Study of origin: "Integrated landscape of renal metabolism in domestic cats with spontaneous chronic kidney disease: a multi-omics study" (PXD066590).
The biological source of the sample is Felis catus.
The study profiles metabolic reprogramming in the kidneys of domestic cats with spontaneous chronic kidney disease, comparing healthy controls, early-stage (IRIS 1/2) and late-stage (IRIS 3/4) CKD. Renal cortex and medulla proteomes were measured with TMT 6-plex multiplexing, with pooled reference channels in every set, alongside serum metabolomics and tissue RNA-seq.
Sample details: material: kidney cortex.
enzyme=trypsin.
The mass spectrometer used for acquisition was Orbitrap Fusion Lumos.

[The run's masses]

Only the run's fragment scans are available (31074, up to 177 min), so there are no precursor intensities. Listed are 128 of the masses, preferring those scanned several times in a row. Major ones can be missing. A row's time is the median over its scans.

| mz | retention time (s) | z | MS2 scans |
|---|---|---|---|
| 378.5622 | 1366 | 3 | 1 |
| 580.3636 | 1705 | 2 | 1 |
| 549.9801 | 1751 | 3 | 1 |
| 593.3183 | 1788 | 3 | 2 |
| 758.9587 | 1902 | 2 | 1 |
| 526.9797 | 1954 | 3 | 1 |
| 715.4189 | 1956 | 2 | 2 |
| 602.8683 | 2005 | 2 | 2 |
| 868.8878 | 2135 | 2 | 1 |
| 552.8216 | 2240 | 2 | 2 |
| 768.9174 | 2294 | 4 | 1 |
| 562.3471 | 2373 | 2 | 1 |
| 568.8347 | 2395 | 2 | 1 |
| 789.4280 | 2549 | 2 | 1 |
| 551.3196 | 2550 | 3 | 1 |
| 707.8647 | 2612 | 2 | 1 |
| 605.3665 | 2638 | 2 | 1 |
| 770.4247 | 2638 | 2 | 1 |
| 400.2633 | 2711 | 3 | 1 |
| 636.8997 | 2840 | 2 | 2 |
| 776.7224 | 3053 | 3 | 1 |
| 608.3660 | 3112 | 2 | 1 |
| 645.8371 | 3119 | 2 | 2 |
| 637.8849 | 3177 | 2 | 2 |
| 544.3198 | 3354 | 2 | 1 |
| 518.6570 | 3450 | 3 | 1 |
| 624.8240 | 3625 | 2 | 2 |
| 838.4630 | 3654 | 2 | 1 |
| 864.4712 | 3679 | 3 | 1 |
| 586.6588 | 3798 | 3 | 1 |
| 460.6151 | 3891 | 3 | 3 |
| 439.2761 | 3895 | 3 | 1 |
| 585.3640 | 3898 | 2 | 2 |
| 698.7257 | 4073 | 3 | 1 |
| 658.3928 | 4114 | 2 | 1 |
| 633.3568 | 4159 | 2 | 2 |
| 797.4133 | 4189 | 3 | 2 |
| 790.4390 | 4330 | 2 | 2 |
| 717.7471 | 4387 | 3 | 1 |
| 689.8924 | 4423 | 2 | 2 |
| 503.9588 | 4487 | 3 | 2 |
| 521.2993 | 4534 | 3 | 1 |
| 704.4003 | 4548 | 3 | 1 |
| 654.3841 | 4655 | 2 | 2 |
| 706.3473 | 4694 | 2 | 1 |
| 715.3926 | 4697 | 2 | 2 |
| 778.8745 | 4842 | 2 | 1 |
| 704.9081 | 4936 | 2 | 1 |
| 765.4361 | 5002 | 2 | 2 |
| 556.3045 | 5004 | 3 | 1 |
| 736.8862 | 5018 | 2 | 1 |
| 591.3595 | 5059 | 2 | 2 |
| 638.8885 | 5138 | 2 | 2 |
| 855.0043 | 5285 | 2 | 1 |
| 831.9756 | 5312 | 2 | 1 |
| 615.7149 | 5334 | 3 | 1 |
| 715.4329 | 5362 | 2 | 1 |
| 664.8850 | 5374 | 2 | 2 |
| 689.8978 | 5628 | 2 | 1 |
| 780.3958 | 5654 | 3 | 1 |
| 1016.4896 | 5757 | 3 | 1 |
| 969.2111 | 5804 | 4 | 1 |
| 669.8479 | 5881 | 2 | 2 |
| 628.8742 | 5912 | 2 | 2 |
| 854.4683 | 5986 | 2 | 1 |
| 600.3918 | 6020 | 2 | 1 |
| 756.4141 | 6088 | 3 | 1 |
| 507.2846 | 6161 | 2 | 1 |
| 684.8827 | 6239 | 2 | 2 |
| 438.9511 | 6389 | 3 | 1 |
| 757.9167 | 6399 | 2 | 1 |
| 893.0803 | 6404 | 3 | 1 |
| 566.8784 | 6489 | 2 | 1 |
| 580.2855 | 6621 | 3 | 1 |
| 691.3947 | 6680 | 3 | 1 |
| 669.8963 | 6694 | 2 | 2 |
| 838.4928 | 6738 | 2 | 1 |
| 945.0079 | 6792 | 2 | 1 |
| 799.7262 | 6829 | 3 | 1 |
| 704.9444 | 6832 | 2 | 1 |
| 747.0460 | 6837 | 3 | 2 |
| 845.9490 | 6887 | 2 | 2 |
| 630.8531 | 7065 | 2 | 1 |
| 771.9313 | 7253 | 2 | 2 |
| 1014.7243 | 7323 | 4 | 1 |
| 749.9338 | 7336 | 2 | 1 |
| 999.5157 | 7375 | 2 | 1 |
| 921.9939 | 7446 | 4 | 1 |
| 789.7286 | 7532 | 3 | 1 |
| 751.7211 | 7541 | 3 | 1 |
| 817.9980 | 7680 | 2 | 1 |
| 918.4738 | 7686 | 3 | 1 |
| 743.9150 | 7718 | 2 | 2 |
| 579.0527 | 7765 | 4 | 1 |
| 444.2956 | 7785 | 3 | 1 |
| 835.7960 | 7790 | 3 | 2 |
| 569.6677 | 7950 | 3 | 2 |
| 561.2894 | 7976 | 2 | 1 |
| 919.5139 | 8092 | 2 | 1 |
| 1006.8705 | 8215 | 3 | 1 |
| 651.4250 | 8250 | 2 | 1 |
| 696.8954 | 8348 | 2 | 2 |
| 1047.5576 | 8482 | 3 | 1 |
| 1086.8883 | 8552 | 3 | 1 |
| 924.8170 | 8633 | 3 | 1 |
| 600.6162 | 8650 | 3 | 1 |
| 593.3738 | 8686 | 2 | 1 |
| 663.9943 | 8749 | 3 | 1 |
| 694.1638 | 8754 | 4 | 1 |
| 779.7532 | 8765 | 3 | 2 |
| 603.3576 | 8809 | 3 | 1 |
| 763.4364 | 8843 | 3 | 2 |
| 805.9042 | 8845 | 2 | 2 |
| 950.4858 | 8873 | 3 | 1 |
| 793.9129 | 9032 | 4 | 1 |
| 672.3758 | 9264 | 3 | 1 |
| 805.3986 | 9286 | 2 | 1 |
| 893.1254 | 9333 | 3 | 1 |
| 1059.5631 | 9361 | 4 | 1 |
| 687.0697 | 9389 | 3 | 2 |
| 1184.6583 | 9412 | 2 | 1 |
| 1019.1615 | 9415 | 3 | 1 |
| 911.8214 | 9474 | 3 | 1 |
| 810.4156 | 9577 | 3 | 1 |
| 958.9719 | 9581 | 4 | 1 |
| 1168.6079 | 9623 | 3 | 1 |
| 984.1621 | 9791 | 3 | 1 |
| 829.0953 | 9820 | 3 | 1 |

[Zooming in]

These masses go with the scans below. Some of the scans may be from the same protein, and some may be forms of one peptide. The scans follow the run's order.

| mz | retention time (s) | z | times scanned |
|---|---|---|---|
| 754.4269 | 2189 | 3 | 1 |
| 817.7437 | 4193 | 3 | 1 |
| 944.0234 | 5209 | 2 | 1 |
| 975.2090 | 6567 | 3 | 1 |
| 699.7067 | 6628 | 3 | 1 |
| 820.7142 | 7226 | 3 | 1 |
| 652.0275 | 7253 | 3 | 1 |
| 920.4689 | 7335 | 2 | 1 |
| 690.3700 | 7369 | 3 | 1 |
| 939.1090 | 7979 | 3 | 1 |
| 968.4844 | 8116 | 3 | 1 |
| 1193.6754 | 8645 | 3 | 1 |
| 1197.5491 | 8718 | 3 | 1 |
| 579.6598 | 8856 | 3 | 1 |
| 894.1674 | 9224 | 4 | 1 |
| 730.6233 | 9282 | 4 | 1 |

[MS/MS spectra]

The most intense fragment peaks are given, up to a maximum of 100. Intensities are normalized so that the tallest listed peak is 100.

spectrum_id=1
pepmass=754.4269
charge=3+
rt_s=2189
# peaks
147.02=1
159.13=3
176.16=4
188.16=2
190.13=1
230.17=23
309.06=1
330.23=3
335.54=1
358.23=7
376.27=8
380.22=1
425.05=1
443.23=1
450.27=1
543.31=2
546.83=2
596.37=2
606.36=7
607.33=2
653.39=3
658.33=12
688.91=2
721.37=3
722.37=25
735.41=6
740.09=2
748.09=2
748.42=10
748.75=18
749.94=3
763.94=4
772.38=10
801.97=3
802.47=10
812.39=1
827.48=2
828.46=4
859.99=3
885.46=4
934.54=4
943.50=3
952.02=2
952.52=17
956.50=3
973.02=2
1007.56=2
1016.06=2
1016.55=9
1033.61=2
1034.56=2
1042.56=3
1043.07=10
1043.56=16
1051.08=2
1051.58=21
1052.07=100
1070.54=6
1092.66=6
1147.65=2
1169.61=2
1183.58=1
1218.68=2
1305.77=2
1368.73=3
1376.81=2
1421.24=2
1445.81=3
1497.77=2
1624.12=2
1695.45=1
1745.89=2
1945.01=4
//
Peak assignments: 376.27 -> y1 +K(tmt) | 606.36 -> y3 +TE | 735.41 -> y4 +E | 1092.66 -> y5 +K(tmt) | 546.83 -> y5++ | 596.37 -> y6++ +V | 1305.77 -> y7 +N | 653.39 -> y7++ | 1376.81 -> y8 +A | 688.91 -> y8++ | 802.47 -> y10++ +NL | 859.99 -> y11++ +D | 952.52 -> y13++ +GQ | 358.23 -> b1 +(tmt)-Q | 543.31 -> b3 +GQ | 658.33 -> b4 +D | 772.38 -> b5 +N | 885.46 -> b6 +L | 956.50 -> b7 +A | 1070.54 -> b8 +N | 1169.61 -> b9 +V | 763.94 -> b10++ +K(tmt) | 828.46 -> b11++ +E | 943.50 -> b13++ +TE | 330.23 -> a1 | 748.42 -> parent-H2O+++ | 748.75 -> parent-NH3+++ | 230.17 -> cleaved tag
Peptide call: (tmt)-QGQDNLANVK(tmt)ETEK(tmt)
Est. probability: 99%
Source protein: Endoplasmic reticulum resident protein 29 (ERP29, A0ABI8AEB0)

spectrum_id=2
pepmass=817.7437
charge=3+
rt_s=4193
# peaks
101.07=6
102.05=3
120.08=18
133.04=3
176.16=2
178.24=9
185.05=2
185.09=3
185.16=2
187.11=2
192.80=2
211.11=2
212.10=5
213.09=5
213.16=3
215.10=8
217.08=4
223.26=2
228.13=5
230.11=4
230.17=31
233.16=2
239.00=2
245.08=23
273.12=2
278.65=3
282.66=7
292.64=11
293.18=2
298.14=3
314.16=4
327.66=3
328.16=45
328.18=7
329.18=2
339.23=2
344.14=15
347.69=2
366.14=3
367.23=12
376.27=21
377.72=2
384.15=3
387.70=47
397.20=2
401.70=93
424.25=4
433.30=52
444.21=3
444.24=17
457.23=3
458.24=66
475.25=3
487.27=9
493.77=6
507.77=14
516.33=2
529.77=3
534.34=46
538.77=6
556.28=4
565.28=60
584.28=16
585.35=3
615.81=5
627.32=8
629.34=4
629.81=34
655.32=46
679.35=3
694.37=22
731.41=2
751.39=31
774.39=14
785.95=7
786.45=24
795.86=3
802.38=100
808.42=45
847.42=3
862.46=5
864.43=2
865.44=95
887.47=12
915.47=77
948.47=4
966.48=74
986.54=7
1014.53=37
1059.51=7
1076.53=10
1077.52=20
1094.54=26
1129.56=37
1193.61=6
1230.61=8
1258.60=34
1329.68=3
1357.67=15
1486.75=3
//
Peak assignments: 376.27 -> y1 +K(tmt) | 433.30 -> y2 +G | 534.34 -> y3 +T | 694.37 -> y4 +C(cam) | 347.69 -> y4++ | 751.39 -> y5 +G | 808.42 -> y6 +G | 865.44 -> y7 +G | 966.48 -> y8 +T | 1094.54 -> y9 +Q | 1193.61 -> y10 +V | 367.23 -> b1 +(tmt)-H | 424.25 -> b2 +G | 584.28 -> b3 +C(cam) | 292.64 -> b3++ | 655.32 -> b4 +A | 328.16 -> b4++ | 802.38 -> b5 +F | 401.70 -> b5++ | 915.47 -> b6 +L | 458.24 -> b6++ | 1014.53 -> b7 +V | 507.77 -> b7++ | 1129.56 -> b8 +D | 565.28 -> b8++ | 1258.60 -> b9 +E | 629.81 -> b9++ | 1357.67 -> b10 +V | 679.35 -> b10++ | 516.33 -> y3-H2O | 847.42 -> y7-H2O | 948.47 -> y8-H2O | 1076.53 -> y9-H2O | 1077.52 -> y9-NH3 | 538.77 -> y9-H2O++ | 339.23 -> a1 | 556.28 -> a3 | 627.32 -> a4 | 774.39 -> a5 | 887.47 -> a6 | 986.54 -> a7 | 1230.61 -> a9 | 1329.68 -> a10 | 185.16 -> internal-LV-CO | 187.11 -> internal-VD-CO | 212.10 -> internal-QT-H2O | 213.16 -> internal-LV | 215.10 -> internal-VD | 217.08 -> internal-DE-CO | 228.13 -> internal-VQ | 230.11 -> internal-QT | 245.08 -> internal-DE | 273.12 -> internal-TGGG | 328.18 -> internal-LVD | 329.18 -> internal-VQT | 344.14 -> internal-VDE | 457.23 -> internal-LVDE | 475.25 -> internal-FLVD | 101.07 -> imm Q | 102.05 -> imm E | 120.08 -> imm F | 133.04 -> imm C(cam) | 230.17 -> cleaved tag
Peptide call: (tmt)-HGC(cam)AFLVDEVQTGGGC(cam)TGK(tmt)
Est. probability: 99%
Source protein: 4-aminobutyrate aminotransferase, mitochondrial (ABAT, A0ABI7WQ92)

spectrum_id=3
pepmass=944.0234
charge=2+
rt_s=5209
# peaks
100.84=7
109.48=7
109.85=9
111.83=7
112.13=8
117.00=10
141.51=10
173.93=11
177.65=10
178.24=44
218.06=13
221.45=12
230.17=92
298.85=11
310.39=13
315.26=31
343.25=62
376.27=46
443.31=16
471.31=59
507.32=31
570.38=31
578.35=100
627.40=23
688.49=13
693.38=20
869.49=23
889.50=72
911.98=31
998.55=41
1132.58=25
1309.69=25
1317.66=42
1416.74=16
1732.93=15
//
Peak assignments: 376.27 -> y1 +K(tmt) | 507.32 -> y2 +M | 578.35 -> y3 +A | 693.38 -> y4 +D | 889.50 -> y6 +PV | 1132.58 -> y8 +NE | 1317.66 -> y10 +GQ | 1416.74 -> y11 +V | 343.25 -> b1 +(tmt)-I | 471.31 -> b2 +Q | 570.38 -> b3 +V | 627.40 -> b4 +G | 869.49 -> b6 +QN | 998.55 -> b7 +E | 1309.69 -> b10 +PVD | 315.26 -> a1 | 443.31 -> a2 | 230.17 -> cleaved tag
Peptide call: (tmt)-IQVGQNEPVDAMK(tmt)
Est. probability: 99%
Source protein: Fatty acid hydroxylase domain-containing protein (FAXDC2, A0ABI7X008)

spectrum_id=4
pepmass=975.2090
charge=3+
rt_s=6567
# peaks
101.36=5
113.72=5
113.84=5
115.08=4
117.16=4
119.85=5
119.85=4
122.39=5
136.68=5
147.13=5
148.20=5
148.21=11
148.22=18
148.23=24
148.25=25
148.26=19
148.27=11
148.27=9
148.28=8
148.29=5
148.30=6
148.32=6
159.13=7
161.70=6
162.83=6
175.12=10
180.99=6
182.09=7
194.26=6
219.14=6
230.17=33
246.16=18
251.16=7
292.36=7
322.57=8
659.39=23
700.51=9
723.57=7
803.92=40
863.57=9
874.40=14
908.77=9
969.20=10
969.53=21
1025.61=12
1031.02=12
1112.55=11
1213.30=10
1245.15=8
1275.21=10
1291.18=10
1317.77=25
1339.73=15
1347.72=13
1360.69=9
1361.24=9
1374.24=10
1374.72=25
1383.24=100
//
Peak assignments: 175.12 -> y1 +R | 246.16 -> y2 +A | 874.40 -> y7 | 1360.69 -> y9 +K(tmt)E | 803.92 -> y11++ +FV | 1031.02 -> y15++ | 1112.55 -> y16++ +Y | 1291.18 -> y17++ +K(tmt) | 700.51 -> b2 +(tmt)-LK(tmt) | 863.57 -> b3 +Y | 1317.77 -> b7 | 659.39 -> b7++ | 1025.61 -> b11++ | 1275.21 -> b15++ | 1339.73 -> b16++ +E | 969.20 -> parent-H2O+++ | 969.53 -> parent-NH3+++ | 230.17 -> cleaved tag
Peptide call: (tmt)-LK(tmt)YPLEDFVK(tmt)ENQQEEAR
Est. probability: 99%
Source protein: 4-aminobutyrate aminotransferase, mitochondrial (ABAT, A0ABI7WQ92)

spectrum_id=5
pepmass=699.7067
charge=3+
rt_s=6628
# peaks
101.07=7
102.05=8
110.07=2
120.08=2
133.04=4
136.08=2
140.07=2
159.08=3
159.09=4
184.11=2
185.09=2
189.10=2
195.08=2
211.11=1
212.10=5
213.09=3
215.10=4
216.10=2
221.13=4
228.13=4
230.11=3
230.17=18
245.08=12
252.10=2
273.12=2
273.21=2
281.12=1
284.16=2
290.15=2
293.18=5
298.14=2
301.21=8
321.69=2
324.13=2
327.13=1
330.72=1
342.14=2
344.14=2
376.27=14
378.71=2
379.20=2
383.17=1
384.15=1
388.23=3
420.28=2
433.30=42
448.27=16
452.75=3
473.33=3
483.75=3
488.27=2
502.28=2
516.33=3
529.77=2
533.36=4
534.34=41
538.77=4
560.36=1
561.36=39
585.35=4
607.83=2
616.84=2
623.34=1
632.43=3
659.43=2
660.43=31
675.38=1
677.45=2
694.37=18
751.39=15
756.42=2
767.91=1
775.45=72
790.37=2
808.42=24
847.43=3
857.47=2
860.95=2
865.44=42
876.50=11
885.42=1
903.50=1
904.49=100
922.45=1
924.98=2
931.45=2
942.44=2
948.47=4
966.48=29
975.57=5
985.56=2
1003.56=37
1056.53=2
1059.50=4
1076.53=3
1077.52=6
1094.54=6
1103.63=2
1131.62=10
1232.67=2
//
Relative to scan 2, the neutral mass is about 354.11 Da lighter. The peaks in common include scan 2's y2, y3, y4, y5, y6, y7, y8 and y9. Shifted by that mass: that scan's b4 to 301.21 (b1 here), b5 to 448.27 (b2 here), b6 to 561.36 (b3 here), b7 to 660.43 (b4 here), b8 to 775.45 (b5 here).
Peak assignments: 376.27 -> y1 +K(tmt) | 433.30 -> y2 +G | 534.34 -> y3 +T | 694.37 -> y4 +C(cam) | 751.39 -> y5 +G | 808.42 -> y6 +G | 865.44 -> y7 +G | 966.48 -> y8 +T | 483.75 -> y8++ | 1094.54 -> y9 +Q | 301.21 -> b1 +(tmt)-A | 448.27 -> b2 +F | 561.36 -> b3 +L | 660.43 -> b4 +V | 775.45 -> b5 +D | 904.49 -> b6 +E | 1003.56 -> b7 +V | 1131.62 -> b8 +Q | 1232.67 -> b9 +T | 516.33 -> y3-H2O | 847.43 -> y7-H2O | 948.47 -> y8-H2O | 1076.53 -> y9-H2O | 1077.52 -> y9-NH3 | 538.77 -> y9-H2O++ | 985.56 -> b7-H2O | 273.21 -> a1 | 420.28 -> a2 | 533.36 -> a3 | 632.43 -> a4 | 876.50 -> a6 | 975.57 -> a7 | 1103.63 -> a8 | 159.08 -> internal-TG | 212.10 -> internal-QT-H2O | 215.10 -> internal-VD | 216.10 -> internal-TGG | 228.13 -> internal-VQ | 230.11 -> internal-QT | 245.08 -> internal-DE | 273.12 -> internal-TGGG | 344.14 -> internal-VDE | 101.07 -> imm Q | 102.05 -> imm E | 120.08 -> imm F | 133.04 -> imm C(cam) | 230.17 -> cleaved tag
Peptide call: (tmt)-AFLVDEVQTGGGC(cam)TGK(tmt)
Est. probability: 99%
Source protein: 4-aminobutyrate aminotransferase, mitochondrial (ABAT, A0ABI7WQ92)

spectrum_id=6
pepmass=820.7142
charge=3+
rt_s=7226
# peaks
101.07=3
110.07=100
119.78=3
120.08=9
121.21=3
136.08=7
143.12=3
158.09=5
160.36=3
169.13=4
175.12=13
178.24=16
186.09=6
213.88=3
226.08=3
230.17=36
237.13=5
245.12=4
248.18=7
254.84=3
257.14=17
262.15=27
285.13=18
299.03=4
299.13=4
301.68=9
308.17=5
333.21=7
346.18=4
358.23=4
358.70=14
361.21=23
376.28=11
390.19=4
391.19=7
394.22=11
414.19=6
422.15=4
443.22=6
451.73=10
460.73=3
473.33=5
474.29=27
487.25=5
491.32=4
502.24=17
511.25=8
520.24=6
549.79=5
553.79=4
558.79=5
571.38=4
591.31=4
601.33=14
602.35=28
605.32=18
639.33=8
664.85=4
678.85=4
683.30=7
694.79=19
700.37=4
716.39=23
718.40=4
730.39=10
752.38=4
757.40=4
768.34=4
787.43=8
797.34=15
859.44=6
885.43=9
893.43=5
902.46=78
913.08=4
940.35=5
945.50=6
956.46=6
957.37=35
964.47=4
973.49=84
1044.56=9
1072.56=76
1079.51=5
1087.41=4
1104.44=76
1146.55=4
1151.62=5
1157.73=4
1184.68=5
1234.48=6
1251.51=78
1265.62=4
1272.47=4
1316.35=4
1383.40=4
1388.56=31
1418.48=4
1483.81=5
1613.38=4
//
Peak assignments: 175.12 -> y1 +R | 262.15 -> y2 +S | 391.19 -> y3 +E | 520.24 -> y4 +E | 683.30 -> y5 +Y | 797.34 -> y6 +N | 957.37 -> y7 +C(cam) | 1104.44 -> y8 +F | 1251.51 -> y9 +F | 1388.56 -> y10 +H | 694.79 -> y10++ | 361.21 -> b1 +(tmt)-M | 474.29 -> b2 +I | 602.35 -> b3 +Q | 716.39 -> b4 +N | 787.43 -> b5 +A | 902.46 -> b6 +D | 973.49 -> b7 +A | 1072.56 -> b8 +V | 605.32 -> b9++ +H | 678.85 -> b10++ +F | 752.38 -> b11++ +F | 158.09 -> y1-NH3 | 245.12 -> y2-NH3 | 940.35 -> y7-NH3 | 1087.41 -> y8-NH3 | 1234.48 -> y9-NH3 | 885.43 -> b6-NH3 | 956.46 -> b7-NH3 | 333.21 -> a1 | 945.50 -> a7 | 1044.56 -> a8 | 186.09 -> internal-NA | 237.13 -> internal-VH | 257.14 -> internal-HF-CO | 285.13 -> internal-HF | 308.17 -> internal-AVH | 422.15 -> internal-YEE | 101.07 -> imm Q | 110.07 -> imm H | 120.08 -> imm F | 136.08 -> imm Y | 230.17 -> cleaved tag
Peptide call: (tmt)-MIQNADAVHFFC(cam)NYEESR
Est. probability: 99%
Source protein: 4-aminobutyrate aminotransferase, mitochondrial (ABAT, A0ABI7WQ92)

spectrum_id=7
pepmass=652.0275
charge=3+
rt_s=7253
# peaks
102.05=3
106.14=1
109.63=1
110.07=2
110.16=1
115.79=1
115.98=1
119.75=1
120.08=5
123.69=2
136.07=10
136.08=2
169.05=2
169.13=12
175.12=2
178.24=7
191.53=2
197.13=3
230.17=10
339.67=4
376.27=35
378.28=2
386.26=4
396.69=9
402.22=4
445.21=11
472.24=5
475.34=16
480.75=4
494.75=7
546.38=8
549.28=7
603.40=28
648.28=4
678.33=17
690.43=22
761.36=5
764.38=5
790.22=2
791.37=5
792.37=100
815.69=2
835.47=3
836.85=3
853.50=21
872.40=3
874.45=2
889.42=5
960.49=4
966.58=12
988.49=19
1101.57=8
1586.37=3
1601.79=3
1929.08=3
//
Peak assignments: 376.27 -> y1 +K(tmt) | 475.34 -> y2 +V | 546.38 -> y3 +A | 603.40 -> y4 +G | 690.43 -> y5 +S | 853.50 -> y6 +Y | 966.58 -> y7 +L | 402.22 -> b2 +(tmt)-GD | 549.28 -> b3 +F | 678.33 -> b4 +E | 792.37 -> b5 +N | 889.42 -> b6 +P | 988.49 -> b7 +V | 1101.57 -> b8 +L | 872.40 -> b6-NH3 | 764.38 -> a5 | 960.49 -> a7 | 169.13 -> internal-PV-CO | 197.13 -> internal-PV | 102.05 -> imm E | 120.08 -> imm F | 136.07 -> imm Y | 230.17 -> cleaved tag
Peptide call: (tmt)-GDFENPVLYSGAVK(tmt)
Est. probability: 99%
Source protein: Endoplasmic reticulum resident protein 29 (ERP29, A0ABI8AEB0)

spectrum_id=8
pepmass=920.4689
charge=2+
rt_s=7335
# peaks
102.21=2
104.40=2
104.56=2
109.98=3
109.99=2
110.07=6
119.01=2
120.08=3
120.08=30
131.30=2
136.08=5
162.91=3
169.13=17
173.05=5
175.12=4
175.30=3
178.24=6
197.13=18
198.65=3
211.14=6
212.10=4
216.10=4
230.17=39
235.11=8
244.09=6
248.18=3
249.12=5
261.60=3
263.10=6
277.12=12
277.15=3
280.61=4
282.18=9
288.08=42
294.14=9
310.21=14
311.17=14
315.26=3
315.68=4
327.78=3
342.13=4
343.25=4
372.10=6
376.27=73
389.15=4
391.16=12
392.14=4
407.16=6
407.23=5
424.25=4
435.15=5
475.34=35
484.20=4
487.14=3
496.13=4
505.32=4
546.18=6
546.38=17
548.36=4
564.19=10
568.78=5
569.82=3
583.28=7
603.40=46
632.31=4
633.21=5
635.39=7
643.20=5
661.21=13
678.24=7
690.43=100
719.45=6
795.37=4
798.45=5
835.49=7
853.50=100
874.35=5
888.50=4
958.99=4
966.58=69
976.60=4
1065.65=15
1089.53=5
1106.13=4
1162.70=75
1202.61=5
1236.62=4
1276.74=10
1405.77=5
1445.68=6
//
Relative to scan 7, the neutral mass is about 114.14 Da lighter. The peaks in common include that scan's y1, y2, y3, y4, y5, y6 and y7. Shifted by that mass: scan 7's b2 to 288.08 (b3 here), b3 to 435.15 (b4 here), b4 to 564.19 (b5 here), b5 to 678.24 (b6 here), b7 to 874.35 (b8 here).
Peak assignments: 376.27 -> y1 +K(tmt) | 475.34 -> y2 +V | 546.38 -> y3 +A | 603.40 -> y4 +G | 690.43 -> y5 +S | 853.50 -> y6 +Y | 966.58 -> y7 +L | 1065.65 -> y8 +V | 1162.70 -> y9 +P | 1276.74 -> y10 +N | 173.05 -> b2 +DG | 288.08 -> b3 +D | 435.15 -> b4 +F | 564.19 -> b5 +E | 678.24 -> b6 +N | 874.35 -> b8 +PV | 835.49 -> y6-H2O | 546.18 -> b5-H2O | 661.21 -> b6-NH3 | 407.16 -> a4 | 169.13 -> internal-PV-CO | 197.13 -> internal-PV | 212.10 -> internal-NP | 216.10 -> internal-SGA | 235.11 -> internal-DF-CO | 244.09 -> internal-EN | 249.12 -> internal-FE-CO | 263.10 -> internal-DF | 277.12 -> internal-FE | 277.15 -> internal-LY | 310.21 -> internal-PVL | 311.17 -> internal-NPV | 391.16 -> internal-FEN | 392.14 -> internal-DFE | 424.25 -> internal-NPVL | 120.08 -> imm F | 136.08 -> imm Y | 230.17 -> cleaved tag
Peptide call: DGDFENPVLYSGAVK(tmt)
Est. probability: 99%
Source protein: Endoplasmic reticulum resident protein 29 (ERP29, A0ABI8AEB0)

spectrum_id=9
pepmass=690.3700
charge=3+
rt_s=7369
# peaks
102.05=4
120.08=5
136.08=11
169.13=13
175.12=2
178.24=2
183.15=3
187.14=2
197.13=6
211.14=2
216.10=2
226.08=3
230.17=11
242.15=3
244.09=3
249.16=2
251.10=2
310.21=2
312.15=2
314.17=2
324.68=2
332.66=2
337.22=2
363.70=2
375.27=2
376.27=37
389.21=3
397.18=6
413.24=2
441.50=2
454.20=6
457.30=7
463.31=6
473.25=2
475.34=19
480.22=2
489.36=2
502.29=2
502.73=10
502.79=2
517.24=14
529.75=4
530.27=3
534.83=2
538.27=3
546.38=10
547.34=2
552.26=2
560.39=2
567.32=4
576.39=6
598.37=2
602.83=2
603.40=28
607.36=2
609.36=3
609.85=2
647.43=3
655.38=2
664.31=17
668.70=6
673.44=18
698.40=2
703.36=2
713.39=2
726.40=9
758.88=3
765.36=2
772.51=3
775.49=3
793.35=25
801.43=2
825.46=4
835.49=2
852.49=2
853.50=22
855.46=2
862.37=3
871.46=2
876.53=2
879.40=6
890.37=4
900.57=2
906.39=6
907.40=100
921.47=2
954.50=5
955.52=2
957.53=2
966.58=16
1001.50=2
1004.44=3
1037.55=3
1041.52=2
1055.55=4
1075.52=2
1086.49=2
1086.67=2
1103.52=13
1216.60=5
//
Against scan 8, this peptide measures about 229.16 Da heavier. The peaks in common include scan 8's y1, y2, y3, y4, y6 and y7. Shifted by that mass: scan 8's b3 to 517.24, b4 to 664.31, b5 to 793.35, b6 to 907.40, b8 to 1103.52.
Peak assignments: 376.27 -> y1 +K(tmt) | 475.34 -> y2 +V | 546.38 -> y3 +A | 603.40 -> y4 +G | 853.50 -> y6 +YS | 966.58 -> y7 +L | 517.24 -> b3 +(tmt)-DGD | 664.31 -> b4 +F | 793.35 -> b5 +E | 907.40 -> b6 +N | 1004.44 -> b7 +P | 1103.52 -> b8 +V | 1216.60 -> b9 +L | 835.49 -> y6-H2O | 890.37 -> b6-NH3 | 1086.49 -> b8-NH3 | 765.36 -> a5 | 879.40 -> a6 | 1075.52 -> a8 | 169.13 -> internal-PV-CO | 197.13 -> internal-PV | 216.10 -> internal-SGA | 226.08 -> internal-EN-H2O | 244.09 -> internal-EN | 251.10 -> internal-YS | 310.21 -> internal-PVL | 102.05 -> imm E | 120.08 -> imm F | 136.08 -> imm Y | 230.17 -> cleaved tag
Peptide call: (tmt)-DGDFENPVLYSGAVK(tmt)
Est. probability: 99%
Source protein: Endoplasmic reticulum resident protein 29 (ERP29, A0ABI8AEB0)

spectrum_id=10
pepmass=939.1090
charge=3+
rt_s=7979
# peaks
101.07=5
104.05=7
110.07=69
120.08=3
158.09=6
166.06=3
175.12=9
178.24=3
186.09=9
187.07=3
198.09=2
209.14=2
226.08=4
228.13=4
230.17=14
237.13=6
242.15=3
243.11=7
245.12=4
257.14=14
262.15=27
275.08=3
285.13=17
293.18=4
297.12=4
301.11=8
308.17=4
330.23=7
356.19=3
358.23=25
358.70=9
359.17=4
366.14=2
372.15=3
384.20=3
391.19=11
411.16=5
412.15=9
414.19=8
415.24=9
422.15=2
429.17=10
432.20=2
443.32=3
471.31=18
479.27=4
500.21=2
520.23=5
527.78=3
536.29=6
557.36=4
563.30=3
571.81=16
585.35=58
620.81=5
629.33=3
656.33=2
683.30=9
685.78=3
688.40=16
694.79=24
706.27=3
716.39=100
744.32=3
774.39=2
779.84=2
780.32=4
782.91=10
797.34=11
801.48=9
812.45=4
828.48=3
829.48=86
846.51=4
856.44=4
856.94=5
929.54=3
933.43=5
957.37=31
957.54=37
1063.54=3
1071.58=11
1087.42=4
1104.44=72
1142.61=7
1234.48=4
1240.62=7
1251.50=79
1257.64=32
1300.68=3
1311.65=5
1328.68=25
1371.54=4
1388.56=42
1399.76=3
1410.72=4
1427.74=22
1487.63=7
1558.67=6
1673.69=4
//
Compared with scan 6, the neutral mass is about 355.18 Da heavier. Shared peaks include scan 6's y4, y5, y6, y7, y8, y9, y10 and y10++. Shifted by that mass: scan 6's b1 to 716.39 (b4 here), b2 to 829.48 (b5 here), b3 to 957.54 (b6 here), b4 to 1071.58 (b7 here), b5 to 1142.61 (b8 here).
Peak assignments: 175.12 -> y1 +R | 262.15 -> y2 +S | 391.19 -> y3 +E | 520.23 -> y4 +E | 683.30 -> y5 +Y | 797.34 -> y6 +N | 957.37 -> y7 +C(cam) | 1104.44 -> y8 +F | 1251.50 -> y9 +F | 1388.56 -> y10 +H | 694.79 -> y10++ | 1487.63 -> y11 +V | 744.32 -> y11++ | 1558.67 -> y12 +A | 779.84 -> y12++ | 1673.69 -> y13 +D | 358.23 -> b1 +(tmt)-Q | 471.31 -> b2 +L | 585.35 -> b3 +N | 716.39 -> b4 +M | 829.48 -> b5 +I | 957.54 -> b6 +Q | 1071.58 -> b7 +N | 1142.61 -> b8 +A | 1257.64 -> b9 +D | 1328.68 -> b10 +A | 1427.74 -> b11 +V | 782.91 -> b12++ +H | 856.44 -> b13++ +F | 158.09 -> y1-NH3 | 245.12 -> y2-NH3 | 1087.42 -> y8-NH3 | 1234.48 -> y9-NH3 | 1371.54 -> y10-NH3 | 685.78 -> y10-H2O++ | 812.45 -> b5-NH3 | 1240.62 -> b9-NH3 | 1311.65 -> b10-NH3 | 1410.72 -> b11-NH3 | 774.39 -> b12-NH3++ | 330.23 -> a1 | 443.32 -> a2 | 557.36 -> a3 | 688.40 -> a4 | 801.48 -> a5 | 929.54 -> a6 | 1300.68 -> a10 | 1399.76 -> a11 | 933.43 -> parent-NH3+++ | 186.09 -> internal-NA | 187.07 -> internal-AD | 209.14 -> internal-VH-CO | 228.13 -> internal-LN | 237.13 -> internal-VH | 242.15 -> internal-IQ | 243.11 -> internal-QN | 257.14 -> internal-HF-CO | 275.08 -> internal-C(cam)N | 285.13 -> internal-HF | 301.11 -> internal-NAD | 308.17 -> internal-AVH | 356.19 -> internal-IQN | 359.17 -> internal-LNM | 372.15 -> internal-NADA | 384.20 -> internal-VHF | 422.15 -> internal-FC(cam)N | 429.17 -> internal-QNAD | 432.20 -> internal-HFF | 101.07 -> imm Q | 104.05 -> imm M | 110.07 -> imm H | 120.08 -> imm F | 230.17 -> cleaved tag | 856.94 -> b13++ isotope
Peptide call: (tmt)-QLNMIQNADAVHFFC(cam)NYEESR
Est. probability: 99%
Source protein: 4-aminobutyrate aminotransferase, mitochondrial (ABAT, A0ABI7WQ92)

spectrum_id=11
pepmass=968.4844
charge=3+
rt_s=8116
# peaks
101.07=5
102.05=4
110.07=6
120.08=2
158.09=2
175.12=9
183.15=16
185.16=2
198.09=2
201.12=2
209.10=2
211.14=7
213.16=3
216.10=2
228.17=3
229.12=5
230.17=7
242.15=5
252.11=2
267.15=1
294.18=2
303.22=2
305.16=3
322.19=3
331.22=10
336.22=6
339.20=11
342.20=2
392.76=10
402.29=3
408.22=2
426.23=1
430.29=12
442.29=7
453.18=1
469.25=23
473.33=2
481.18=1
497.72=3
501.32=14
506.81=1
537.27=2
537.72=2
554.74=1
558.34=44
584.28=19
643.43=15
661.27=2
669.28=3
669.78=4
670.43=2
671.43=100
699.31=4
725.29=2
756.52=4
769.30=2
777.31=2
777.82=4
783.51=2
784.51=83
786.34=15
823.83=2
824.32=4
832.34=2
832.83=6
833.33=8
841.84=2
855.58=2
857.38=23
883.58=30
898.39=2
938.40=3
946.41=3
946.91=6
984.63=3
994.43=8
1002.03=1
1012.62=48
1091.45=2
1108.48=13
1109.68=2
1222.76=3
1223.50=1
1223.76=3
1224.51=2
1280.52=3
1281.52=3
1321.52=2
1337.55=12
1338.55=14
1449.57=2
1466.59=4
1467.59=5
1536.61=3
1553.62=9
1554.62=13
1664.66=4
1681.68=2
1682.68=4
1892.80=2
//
Peak assignments: 175.12 -> y1 +R | 322.19 -> y2 +F | 469.25 -> y3 +F | 584.28 -> y4 +D | 699.31 -> y5 +D | 786.34 -> y6 +S | 857.38 -> y7 +A | 994.43 -> y8 +H | 497.72 -> y8++ | 1108.48 -> y9 +N | 554.74 -> y9++ | 1223.50 -> y10 +D | 1280.52 -> y11 +G | 1337.55 -> y12 +G | 669.28 -> y12++ | 1466.59 -> y13 +E | 1553.62 -> y14 +S | 777.31 -> y14++ | 1681.68 -> y15 +Q | 946.41 -> y17++ +PI | 331.22 -> b1 +(tmt)-T | 430.29 -> b2 +V | 501.32 -> b3 +A | 558.34 -> b4 +G | 671.43 -> b5 +I | 784.51 -> b6 +I | 883.58 -> b7 +V | 1012.62 -> b8 +E | 1109.68 -> b9 +P | 1222.76 -> b10 +I | 158.09 -> y1-NH3 | 305.16 -> y2-NH3 | 1091.45 -> y9-NH3 | 1449.57 -> y13-NH3 | 1536.61 -> y14-NH3 | 1664.66 -> y15-NH3 | 832.34 -> y15-H2O++ | 832.83 -> y15-NH3++ | 303.22 -> a1 | 402.29 -> a2 | 473.33 -> a3 | 643.43 -> a5 | 756.52 -> a6 | 855.58 -> a7 | 984.63 -> a8 | 183.15 -> internal-PI-CO | 185.16 -> internal-IV-CO | 198.09 -> internal-QS-H2O | 201.12 -> internal-VE-CO | 209.10 -> internal-HA | 211.14 -> internal-PI | 213.16 -> internal-IV | 216.10 -> internal-QS | 229.12 -> internal-VE | 242.15 -> internal-IQ | 252.11 -> internal-NH | 339.20 -> internal-PIQ | 342.20 -> internal-IVE | 426.23 -> internal-PIQS | 101.07 -> imm Q | 102.05 -> imm E | 110.07 -> imm H | 120.08 -> imm F | 230.17 -> cleaved tag | 669.78 -> y12++ isotope | 833.33 -> y15-NH3++ isotope | 946.91 -> y17++ isotope | 1223.76 -> b10 isotope | 1224.51 -> y10 isotope | 1281.52 -> y11 isotope | 1338.55 -> y12 isotope | 1467.59 -> y13 isotope | 1554.62 -> y14 isotope | 1682.68 -> y15 isotope
Peptide call: (tmt)-TVAGIIVEPIQSEGGDNHASDDFFR
Est. probability: 99%
Source protein: 4-aminobutyrate aminotransferase, mitochondrial (ABAT, A0ABI7WQ92)

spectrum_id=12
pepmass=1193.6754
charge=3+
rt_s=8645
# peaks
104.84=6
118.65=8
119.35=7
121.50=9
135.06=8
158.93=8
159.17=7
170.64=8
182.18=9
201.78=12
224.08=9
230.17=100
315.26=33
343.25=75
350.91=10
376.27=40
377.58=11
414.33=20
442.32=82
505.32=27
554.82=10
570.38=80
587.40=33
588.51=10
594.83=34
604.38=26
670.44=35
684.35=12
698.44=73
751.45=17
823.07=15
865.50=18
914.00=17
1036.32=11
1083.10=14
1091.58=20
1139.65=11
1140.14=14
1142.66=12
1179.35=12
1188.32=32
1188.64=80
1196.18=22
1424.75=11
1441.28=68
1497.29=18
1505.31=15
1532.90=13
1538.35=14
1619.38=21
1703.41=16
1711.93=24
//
Peak assignments: 376.27 -> y1 +K(tmt) | 505.32 -> y2 +E | 604.38 -> y3 +V | 751.45 -> y4 +F | 865.50 -> y5 +N | 1091.58 -> y7 +PE | 1188.64 -> y8 +P | 594.83 -> y8++ | 1441.28 -> y24++ | 1505.31 -> y25++ +Q | 343.25 -> b1 +(tmt)-L | 442.32 -> b2 +V | 570.38 -> b3 +Q | 698.44 -> b4 +Q | 914.00 -> b14++ | 1083.10 -> b18++ | 1139.65 -> b19++ +I | 1196.18 -> b20++ +L | 315.26 -> a1 | 414.33 -> a2 | 670.44 -> a4 | 230.17 -> cleaved tag
Peptide call: (tmt)-LVQQPQNASTFINRPALGILPPENFVEK(tmt)
Est. probability: 99%
Source protein: 4-aminobutyrate aminotransferase, mitochondrial (ABAT, A0ABI7WQ92)

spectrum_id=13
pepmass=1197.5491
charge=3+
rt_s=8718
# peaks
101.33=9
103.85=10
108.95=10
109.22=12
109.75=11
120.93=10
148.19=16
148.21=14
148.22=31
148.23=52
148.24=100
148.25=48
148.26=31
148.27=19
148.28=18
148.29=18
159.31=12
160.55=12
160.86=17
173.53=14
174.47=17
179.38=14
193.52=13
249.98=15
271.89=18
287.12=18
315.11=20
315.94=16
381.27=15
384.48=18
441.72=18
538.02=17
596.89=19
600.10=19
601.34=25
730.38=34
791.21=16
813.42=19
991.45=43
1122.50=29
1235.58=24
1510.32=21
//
Peak assignments: 601.34 -> b3 +(tmt)-EEL | 730.38 -> b4 +E | 991.45 -> b6 +TC(cam) | 1122.50 -> b7 +M | 1235.58 -> b8 +I | 813.42 -> b5-H2O
Peptide call: (tmt)-EELETC(cam)MINQAPGC(cam)PEYSILSFM(ox)GAFHGR as its M+1 isotope
Est. probability: 25%
Not ruled out: (tmt)-EELETC(cam)MIN(deam)QAPGC(cam)PEYSILSFM(ox)GAFHGR (20%); (tmt)-EELETC(cam)MINQ(deam)APGC(cam)PEYSILSFM(ox)GAFHGR (10%); (tmt)-EELETC(cam)MINQAP(ox)GC(cam)PEYSILSFMGAFHGR as its M+1 isotope (5%)
Source protein: 4-aminobutyrate aminotransferase, mitochondrial (ABAT, A0ABI7WQ92), if the peptide is right

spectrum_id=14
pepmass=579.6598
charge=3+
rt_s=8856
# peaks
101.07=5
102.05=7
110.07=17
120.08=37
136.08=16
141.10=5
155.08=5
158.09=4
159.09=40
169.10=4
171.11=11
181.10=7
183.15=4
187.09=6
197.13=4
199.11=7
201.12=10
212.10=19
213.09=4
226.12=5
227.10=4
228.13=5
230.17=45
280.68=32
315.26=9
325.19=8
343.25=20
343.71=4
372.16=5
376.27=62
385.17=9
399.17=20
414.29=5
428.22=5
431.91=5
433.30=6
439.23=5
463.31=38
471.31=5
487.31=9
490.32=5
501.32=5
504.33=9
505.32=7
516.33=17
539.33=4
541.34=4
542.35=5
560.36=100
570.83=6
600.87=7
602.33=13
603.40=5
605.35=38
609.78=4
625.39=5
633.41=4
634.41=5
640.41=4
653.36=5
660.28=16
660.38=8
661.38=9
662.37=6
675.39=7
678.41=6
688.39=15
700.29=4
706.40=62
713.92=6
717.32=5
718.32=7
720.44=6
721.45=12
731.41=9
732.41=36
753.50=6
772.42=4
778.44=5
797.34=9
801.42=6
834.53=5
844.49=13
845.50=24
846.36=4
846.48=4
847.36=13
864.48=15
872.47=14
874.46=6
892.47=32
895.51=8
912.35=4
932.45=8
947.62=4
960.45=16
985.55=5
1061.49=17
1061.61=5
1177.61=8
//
Peak assignments: 376.27 -> y1 +K(tmt) | 463.31 -> y2 +S | 560.36 -> y3 +P | 280.68 -> y3++ | 675.39 -> y4 +D | 732.41 -> y5 +G | 845.50 -> y6 +L | 343.25 -> b1 +(tmt)-I | 490.32 -> b2 +F | 605.35 -> b3 +N(deam) | 706.40 -> b4 +T | 892.47 -> b5 +W | 1177.61 -> b8 +LGD | 542.35 -> y3-H2O | 688.39 -> b4-H2O | 874.46 -> b5-H2O | 315.26 -> a1 | 678.41 -> a4 | 864.48 -> a5 | 171.11 -> internal-LG | 213.09 -> internal-DP | 120.08 -> imm F | 159.09 -> imm W | 230.17 -> cleaved tag
Peptide call: (tmt)-IFN(deam)TWLGDPSK(tmt)
Est. probability: 99%
Source protein: 4-aminobutyrate aminotransferase, mitochondrial (ABAT, A0ABI7WQ92)

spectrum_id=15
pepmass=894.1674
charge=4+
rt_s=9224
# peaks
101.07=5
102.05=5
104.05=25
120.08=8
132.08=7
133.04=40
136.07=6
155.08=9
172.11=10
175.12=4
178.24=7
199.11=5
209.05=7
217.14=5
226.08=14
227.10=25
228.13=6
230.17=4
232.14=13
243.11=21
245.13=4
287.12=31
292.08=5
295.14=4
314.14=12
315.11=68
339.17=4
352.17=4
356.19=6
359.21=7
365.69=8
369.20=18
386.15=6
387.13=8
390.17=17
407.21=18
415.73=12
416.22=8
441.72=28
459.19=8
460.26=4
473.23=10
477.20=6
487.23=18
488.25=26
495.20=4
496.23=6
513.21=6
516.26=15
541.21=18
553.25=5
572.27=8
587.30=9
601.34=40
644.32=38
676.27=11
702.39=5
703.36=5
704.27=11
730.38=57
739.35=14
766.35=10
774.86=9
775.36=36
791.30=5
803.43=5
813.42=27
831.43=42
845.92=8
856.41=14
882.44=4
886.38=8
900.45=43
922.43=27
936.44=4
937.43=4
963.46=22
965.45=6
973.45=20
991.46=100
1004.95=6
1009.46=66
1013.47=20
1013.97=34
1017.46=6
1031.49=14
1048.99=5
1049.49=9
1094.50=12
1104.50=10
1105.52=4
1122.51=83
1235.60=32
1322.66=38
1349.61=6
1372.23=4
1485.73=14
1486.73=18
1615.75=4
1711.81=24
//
Peak assignments: 175.12 -> y1 +R | 232.14 -> y2 +G | 369.20 -> y3 +H | 516.26 -> y4 +F | 587.30 -> y5 +A | 644.32 -> y6 +G | 775.36 -> y7 +M | 922.43 -> y8 +F | 1009.46 -> y9 +S | 1322.66 -> y12 +SIL | 1485.73 -> y13 +Y | 1711.81 -> y15 +PE | 856.41 -> y15++ | 1013.47 -> y18++ +PGC(cam) | 1048.99 -> y19++ +A | 359.21 -> b1 +(tmt)-E | 488.25 -> b2 +E | 601.34 -> b3 +L | 730.38 -> b4 +E | 831.43 -> b5 +T | 991.46 -> b6 +C(cam) | 1349.61 -> b9 +MIN | 352.17 -> y3-NH3 | 496.23 -> y9-H2O++ | 1105.52 -> y10-NH3 | 1004.95 -> y18-NH3++ | 813.42 -> b5-H2O | 973.45 -> b6-H2O | 1104.50 -> b7-H2O | 460.26 -> a2 | 702.39 -> a4 | 803.43 -> a5 | 963.46 -> a6 | 155.08 -> internal-PG | 199.11 -> internal-PE-CO | 217.14 -> internal-MI-CO | 227.10 -> internal-PE | 228.13 -> internal-IN | 243.11 -> internal-NQ | 245.13 -> internal-MI | 292.08 -> internal-C(cam)M | 314.14 -> internal-NQA | 315.11 -> internal-PGC(cam) | 356.19 -> internal-INQ | 386.15 -> internal-APGC(cam) | 387.13 -> internal-C(cam)PE | 390.17 -> internal-PEY | 477.20 -> internal-PEYS | 487.23 -> internal-MINQ | 541.21 -> internal-PGC(cam)PE | 703.36 -> internal-PEYSIL | 704.27 -> internal-PGC(cam)PEY | 101.07 -> imm Q | 102.05 -> imm E | 104.05 -> imm M | 120.08 -> imm F | 133.04 -> imm C(cam) | 136.07 -> imm Y | 230.17 -> cleaved tag | 1013.97 -> y18++ isotope | 1049.49 -> y19++ isotope | 1486.73 -> y13 isotope
Peptide call: (tmt)-EELETC(cam)MINQAPGC(cam)PEYSILSFMGAFHGR
Est. probability: 99%
Source protein: 4-aminobutyrate aminotransferase, mitochondrial (ABAT, A0ABI7WQ92)

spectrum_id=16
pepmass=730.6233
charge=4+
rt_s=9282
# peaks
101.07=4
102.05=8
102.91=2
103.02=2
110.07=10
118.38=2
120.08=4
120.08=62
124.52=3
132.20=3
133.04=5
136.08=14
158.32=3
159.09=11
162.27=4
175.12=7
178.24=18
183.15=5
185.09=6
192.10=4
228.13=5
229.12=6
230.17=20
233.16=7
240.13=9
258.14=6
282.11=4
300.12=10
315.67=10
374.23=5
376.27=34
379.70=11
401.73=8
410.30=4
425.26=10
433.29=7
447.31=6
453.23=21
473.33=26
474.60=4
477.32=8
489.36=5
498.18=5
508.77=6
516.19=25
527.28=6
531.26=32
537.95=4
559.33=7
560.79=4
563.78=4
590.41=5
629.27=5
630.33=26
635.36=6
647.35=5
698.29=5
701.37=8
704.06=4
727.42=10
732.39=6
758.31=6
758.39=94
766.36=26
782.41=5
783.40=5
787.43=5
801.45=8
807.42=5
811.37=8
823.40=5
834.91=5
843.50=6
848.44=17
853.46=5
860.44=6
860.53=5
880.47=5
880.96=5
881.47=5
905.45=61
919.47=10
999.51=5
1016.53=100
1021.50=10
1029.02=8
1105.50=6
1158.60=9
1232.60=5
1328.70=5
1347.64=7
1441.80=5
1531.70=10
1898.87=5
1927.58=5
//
Peak assignments: 175.12 -> y1 +R | 425.26 -> y3 +HL | 701.37 -> y5 +FE | 848.44 -> y6 +F | 919.47 -> y7 +A | 1016.53 -> y8 +P | 508.77 -> y8++ | 1232.60 -> y10 +TD | 1531.70 -> y13 +PSD | 766.36 -> y13++ | 531.26 -> b3 +(tmt)-DAD | 630.33 -> b4 +V | 758.39 -> b5 +Q | 905.45 -> b6 +F | 999.51 -> y8-NH3 | 1158.60 -> b9-H2O | 185.09 -> internal-PS | 228.13 -> internal-VQ | 240.13 -> internal-ASV-H2O | 258.14 -> internal-ASV | 282.11 -> internal-PSD-H2O | 300.12 -> internal-PSD | 516.19 -> internal-PSDTD | 101.07 -> imm Q | 102.05 -> imm E | 110.07 -> imm H | 120.08 -> imm F | 230.17 -> cleaved tag
Peptide call: (tmt)-DADVQFLASVLPSDTDPAFFEHLR
Est. probability: 99%
Source protein: Nicotinate phosphoribosyltransferase (NAPRT, A0ABI7VUL0)

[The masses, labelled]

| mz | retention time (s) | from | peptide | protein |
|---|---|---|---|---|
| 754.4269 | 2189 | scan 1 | (tmt)-QGQDNLANVK(tmt)ETEK(tmt) | ERP29 |
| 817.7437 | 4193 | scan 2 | (tmt)-HGC(cam)AFLVDEVQTGGGC(cam)TGK(tmt) | ABAT |
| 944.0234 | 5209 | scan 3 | (tmt)-IQVGQNEPVDAMK(tmt) | FAXDC2 |
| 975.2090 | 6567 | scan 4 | (tmt)-LK(tmt)YPLEDFVK(tmt)ENQQEEAR | ABAT |
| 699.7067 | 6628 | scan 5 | (tmt)-AFLVDEVQTGGGC(cam)TGK(tmt) | ABAT |
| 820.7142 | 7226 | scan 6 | (tmt)-MIQNADAVHFFC(cam)NYEESR | ABAT |
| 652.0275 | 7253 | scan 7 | (tmt)-GDFENPVLYSGAVK(tmt) | ERP29 |
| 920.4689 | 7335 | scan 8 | DGDFENPVLYSGAVK(tmt) | ERP29 |
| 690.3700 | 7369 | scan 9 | (tmt)-DGDFENPVLYSGAVK(tmt) | ERP29 |
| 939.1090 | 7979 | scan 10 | (tmt)-QLNMIQNADAVHFFC(cam)NYEESR | ABAT |
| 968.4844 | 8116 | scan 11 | (tmt)-TVAGIIVEPIQSEGGDNHASDDFFR | ABAT |
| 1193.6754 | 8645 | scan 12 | (tmt)-LVQQPQNASTFINRPALGILPPENFVEK(tmt) | ABAT |
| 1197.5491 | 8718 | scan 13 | (tmt)-EELETC(cam)MINQAPGC(cam)PEYSILSFM(ox)GAFHGR as its M+1 isotope (only a guess) | ABAT, if the peptide is right |
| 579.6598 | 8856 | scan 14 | (tmt)-IFN(deam)TWLGDPSK(tmt) | ABAT |
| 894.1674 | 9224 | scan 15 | (tmt)-EELETC(cam)MINQAPGC(cam)PEYSILSFMGAFHGR | ABAT |
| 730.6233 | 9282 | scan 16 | (tmt)-DADVQFLASVLPSDTDPAFFEHLR | NAPRT |

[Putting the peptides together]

- Scans 1, 7, 8 and 9: 3 peptides of Endoplasmic reticulum resident protein 29 (ERP29, A0ABI8AEB0). These scans cover residues 123-137 and 183-196 of its 261 residues.
- Scans 2, 4, 5, 6, 10, 11, 12, 14 and 15: 9 peptides of 4-aminobutyrate aminotransferase, mitochondrial (ABAT, A0ABI7WQ92). These scans cover residues 61-81, 115-142, 192-220, 251-268, 286-310, 319-337 and 378-388 of its 500 residues. Scan 13 may belong here too.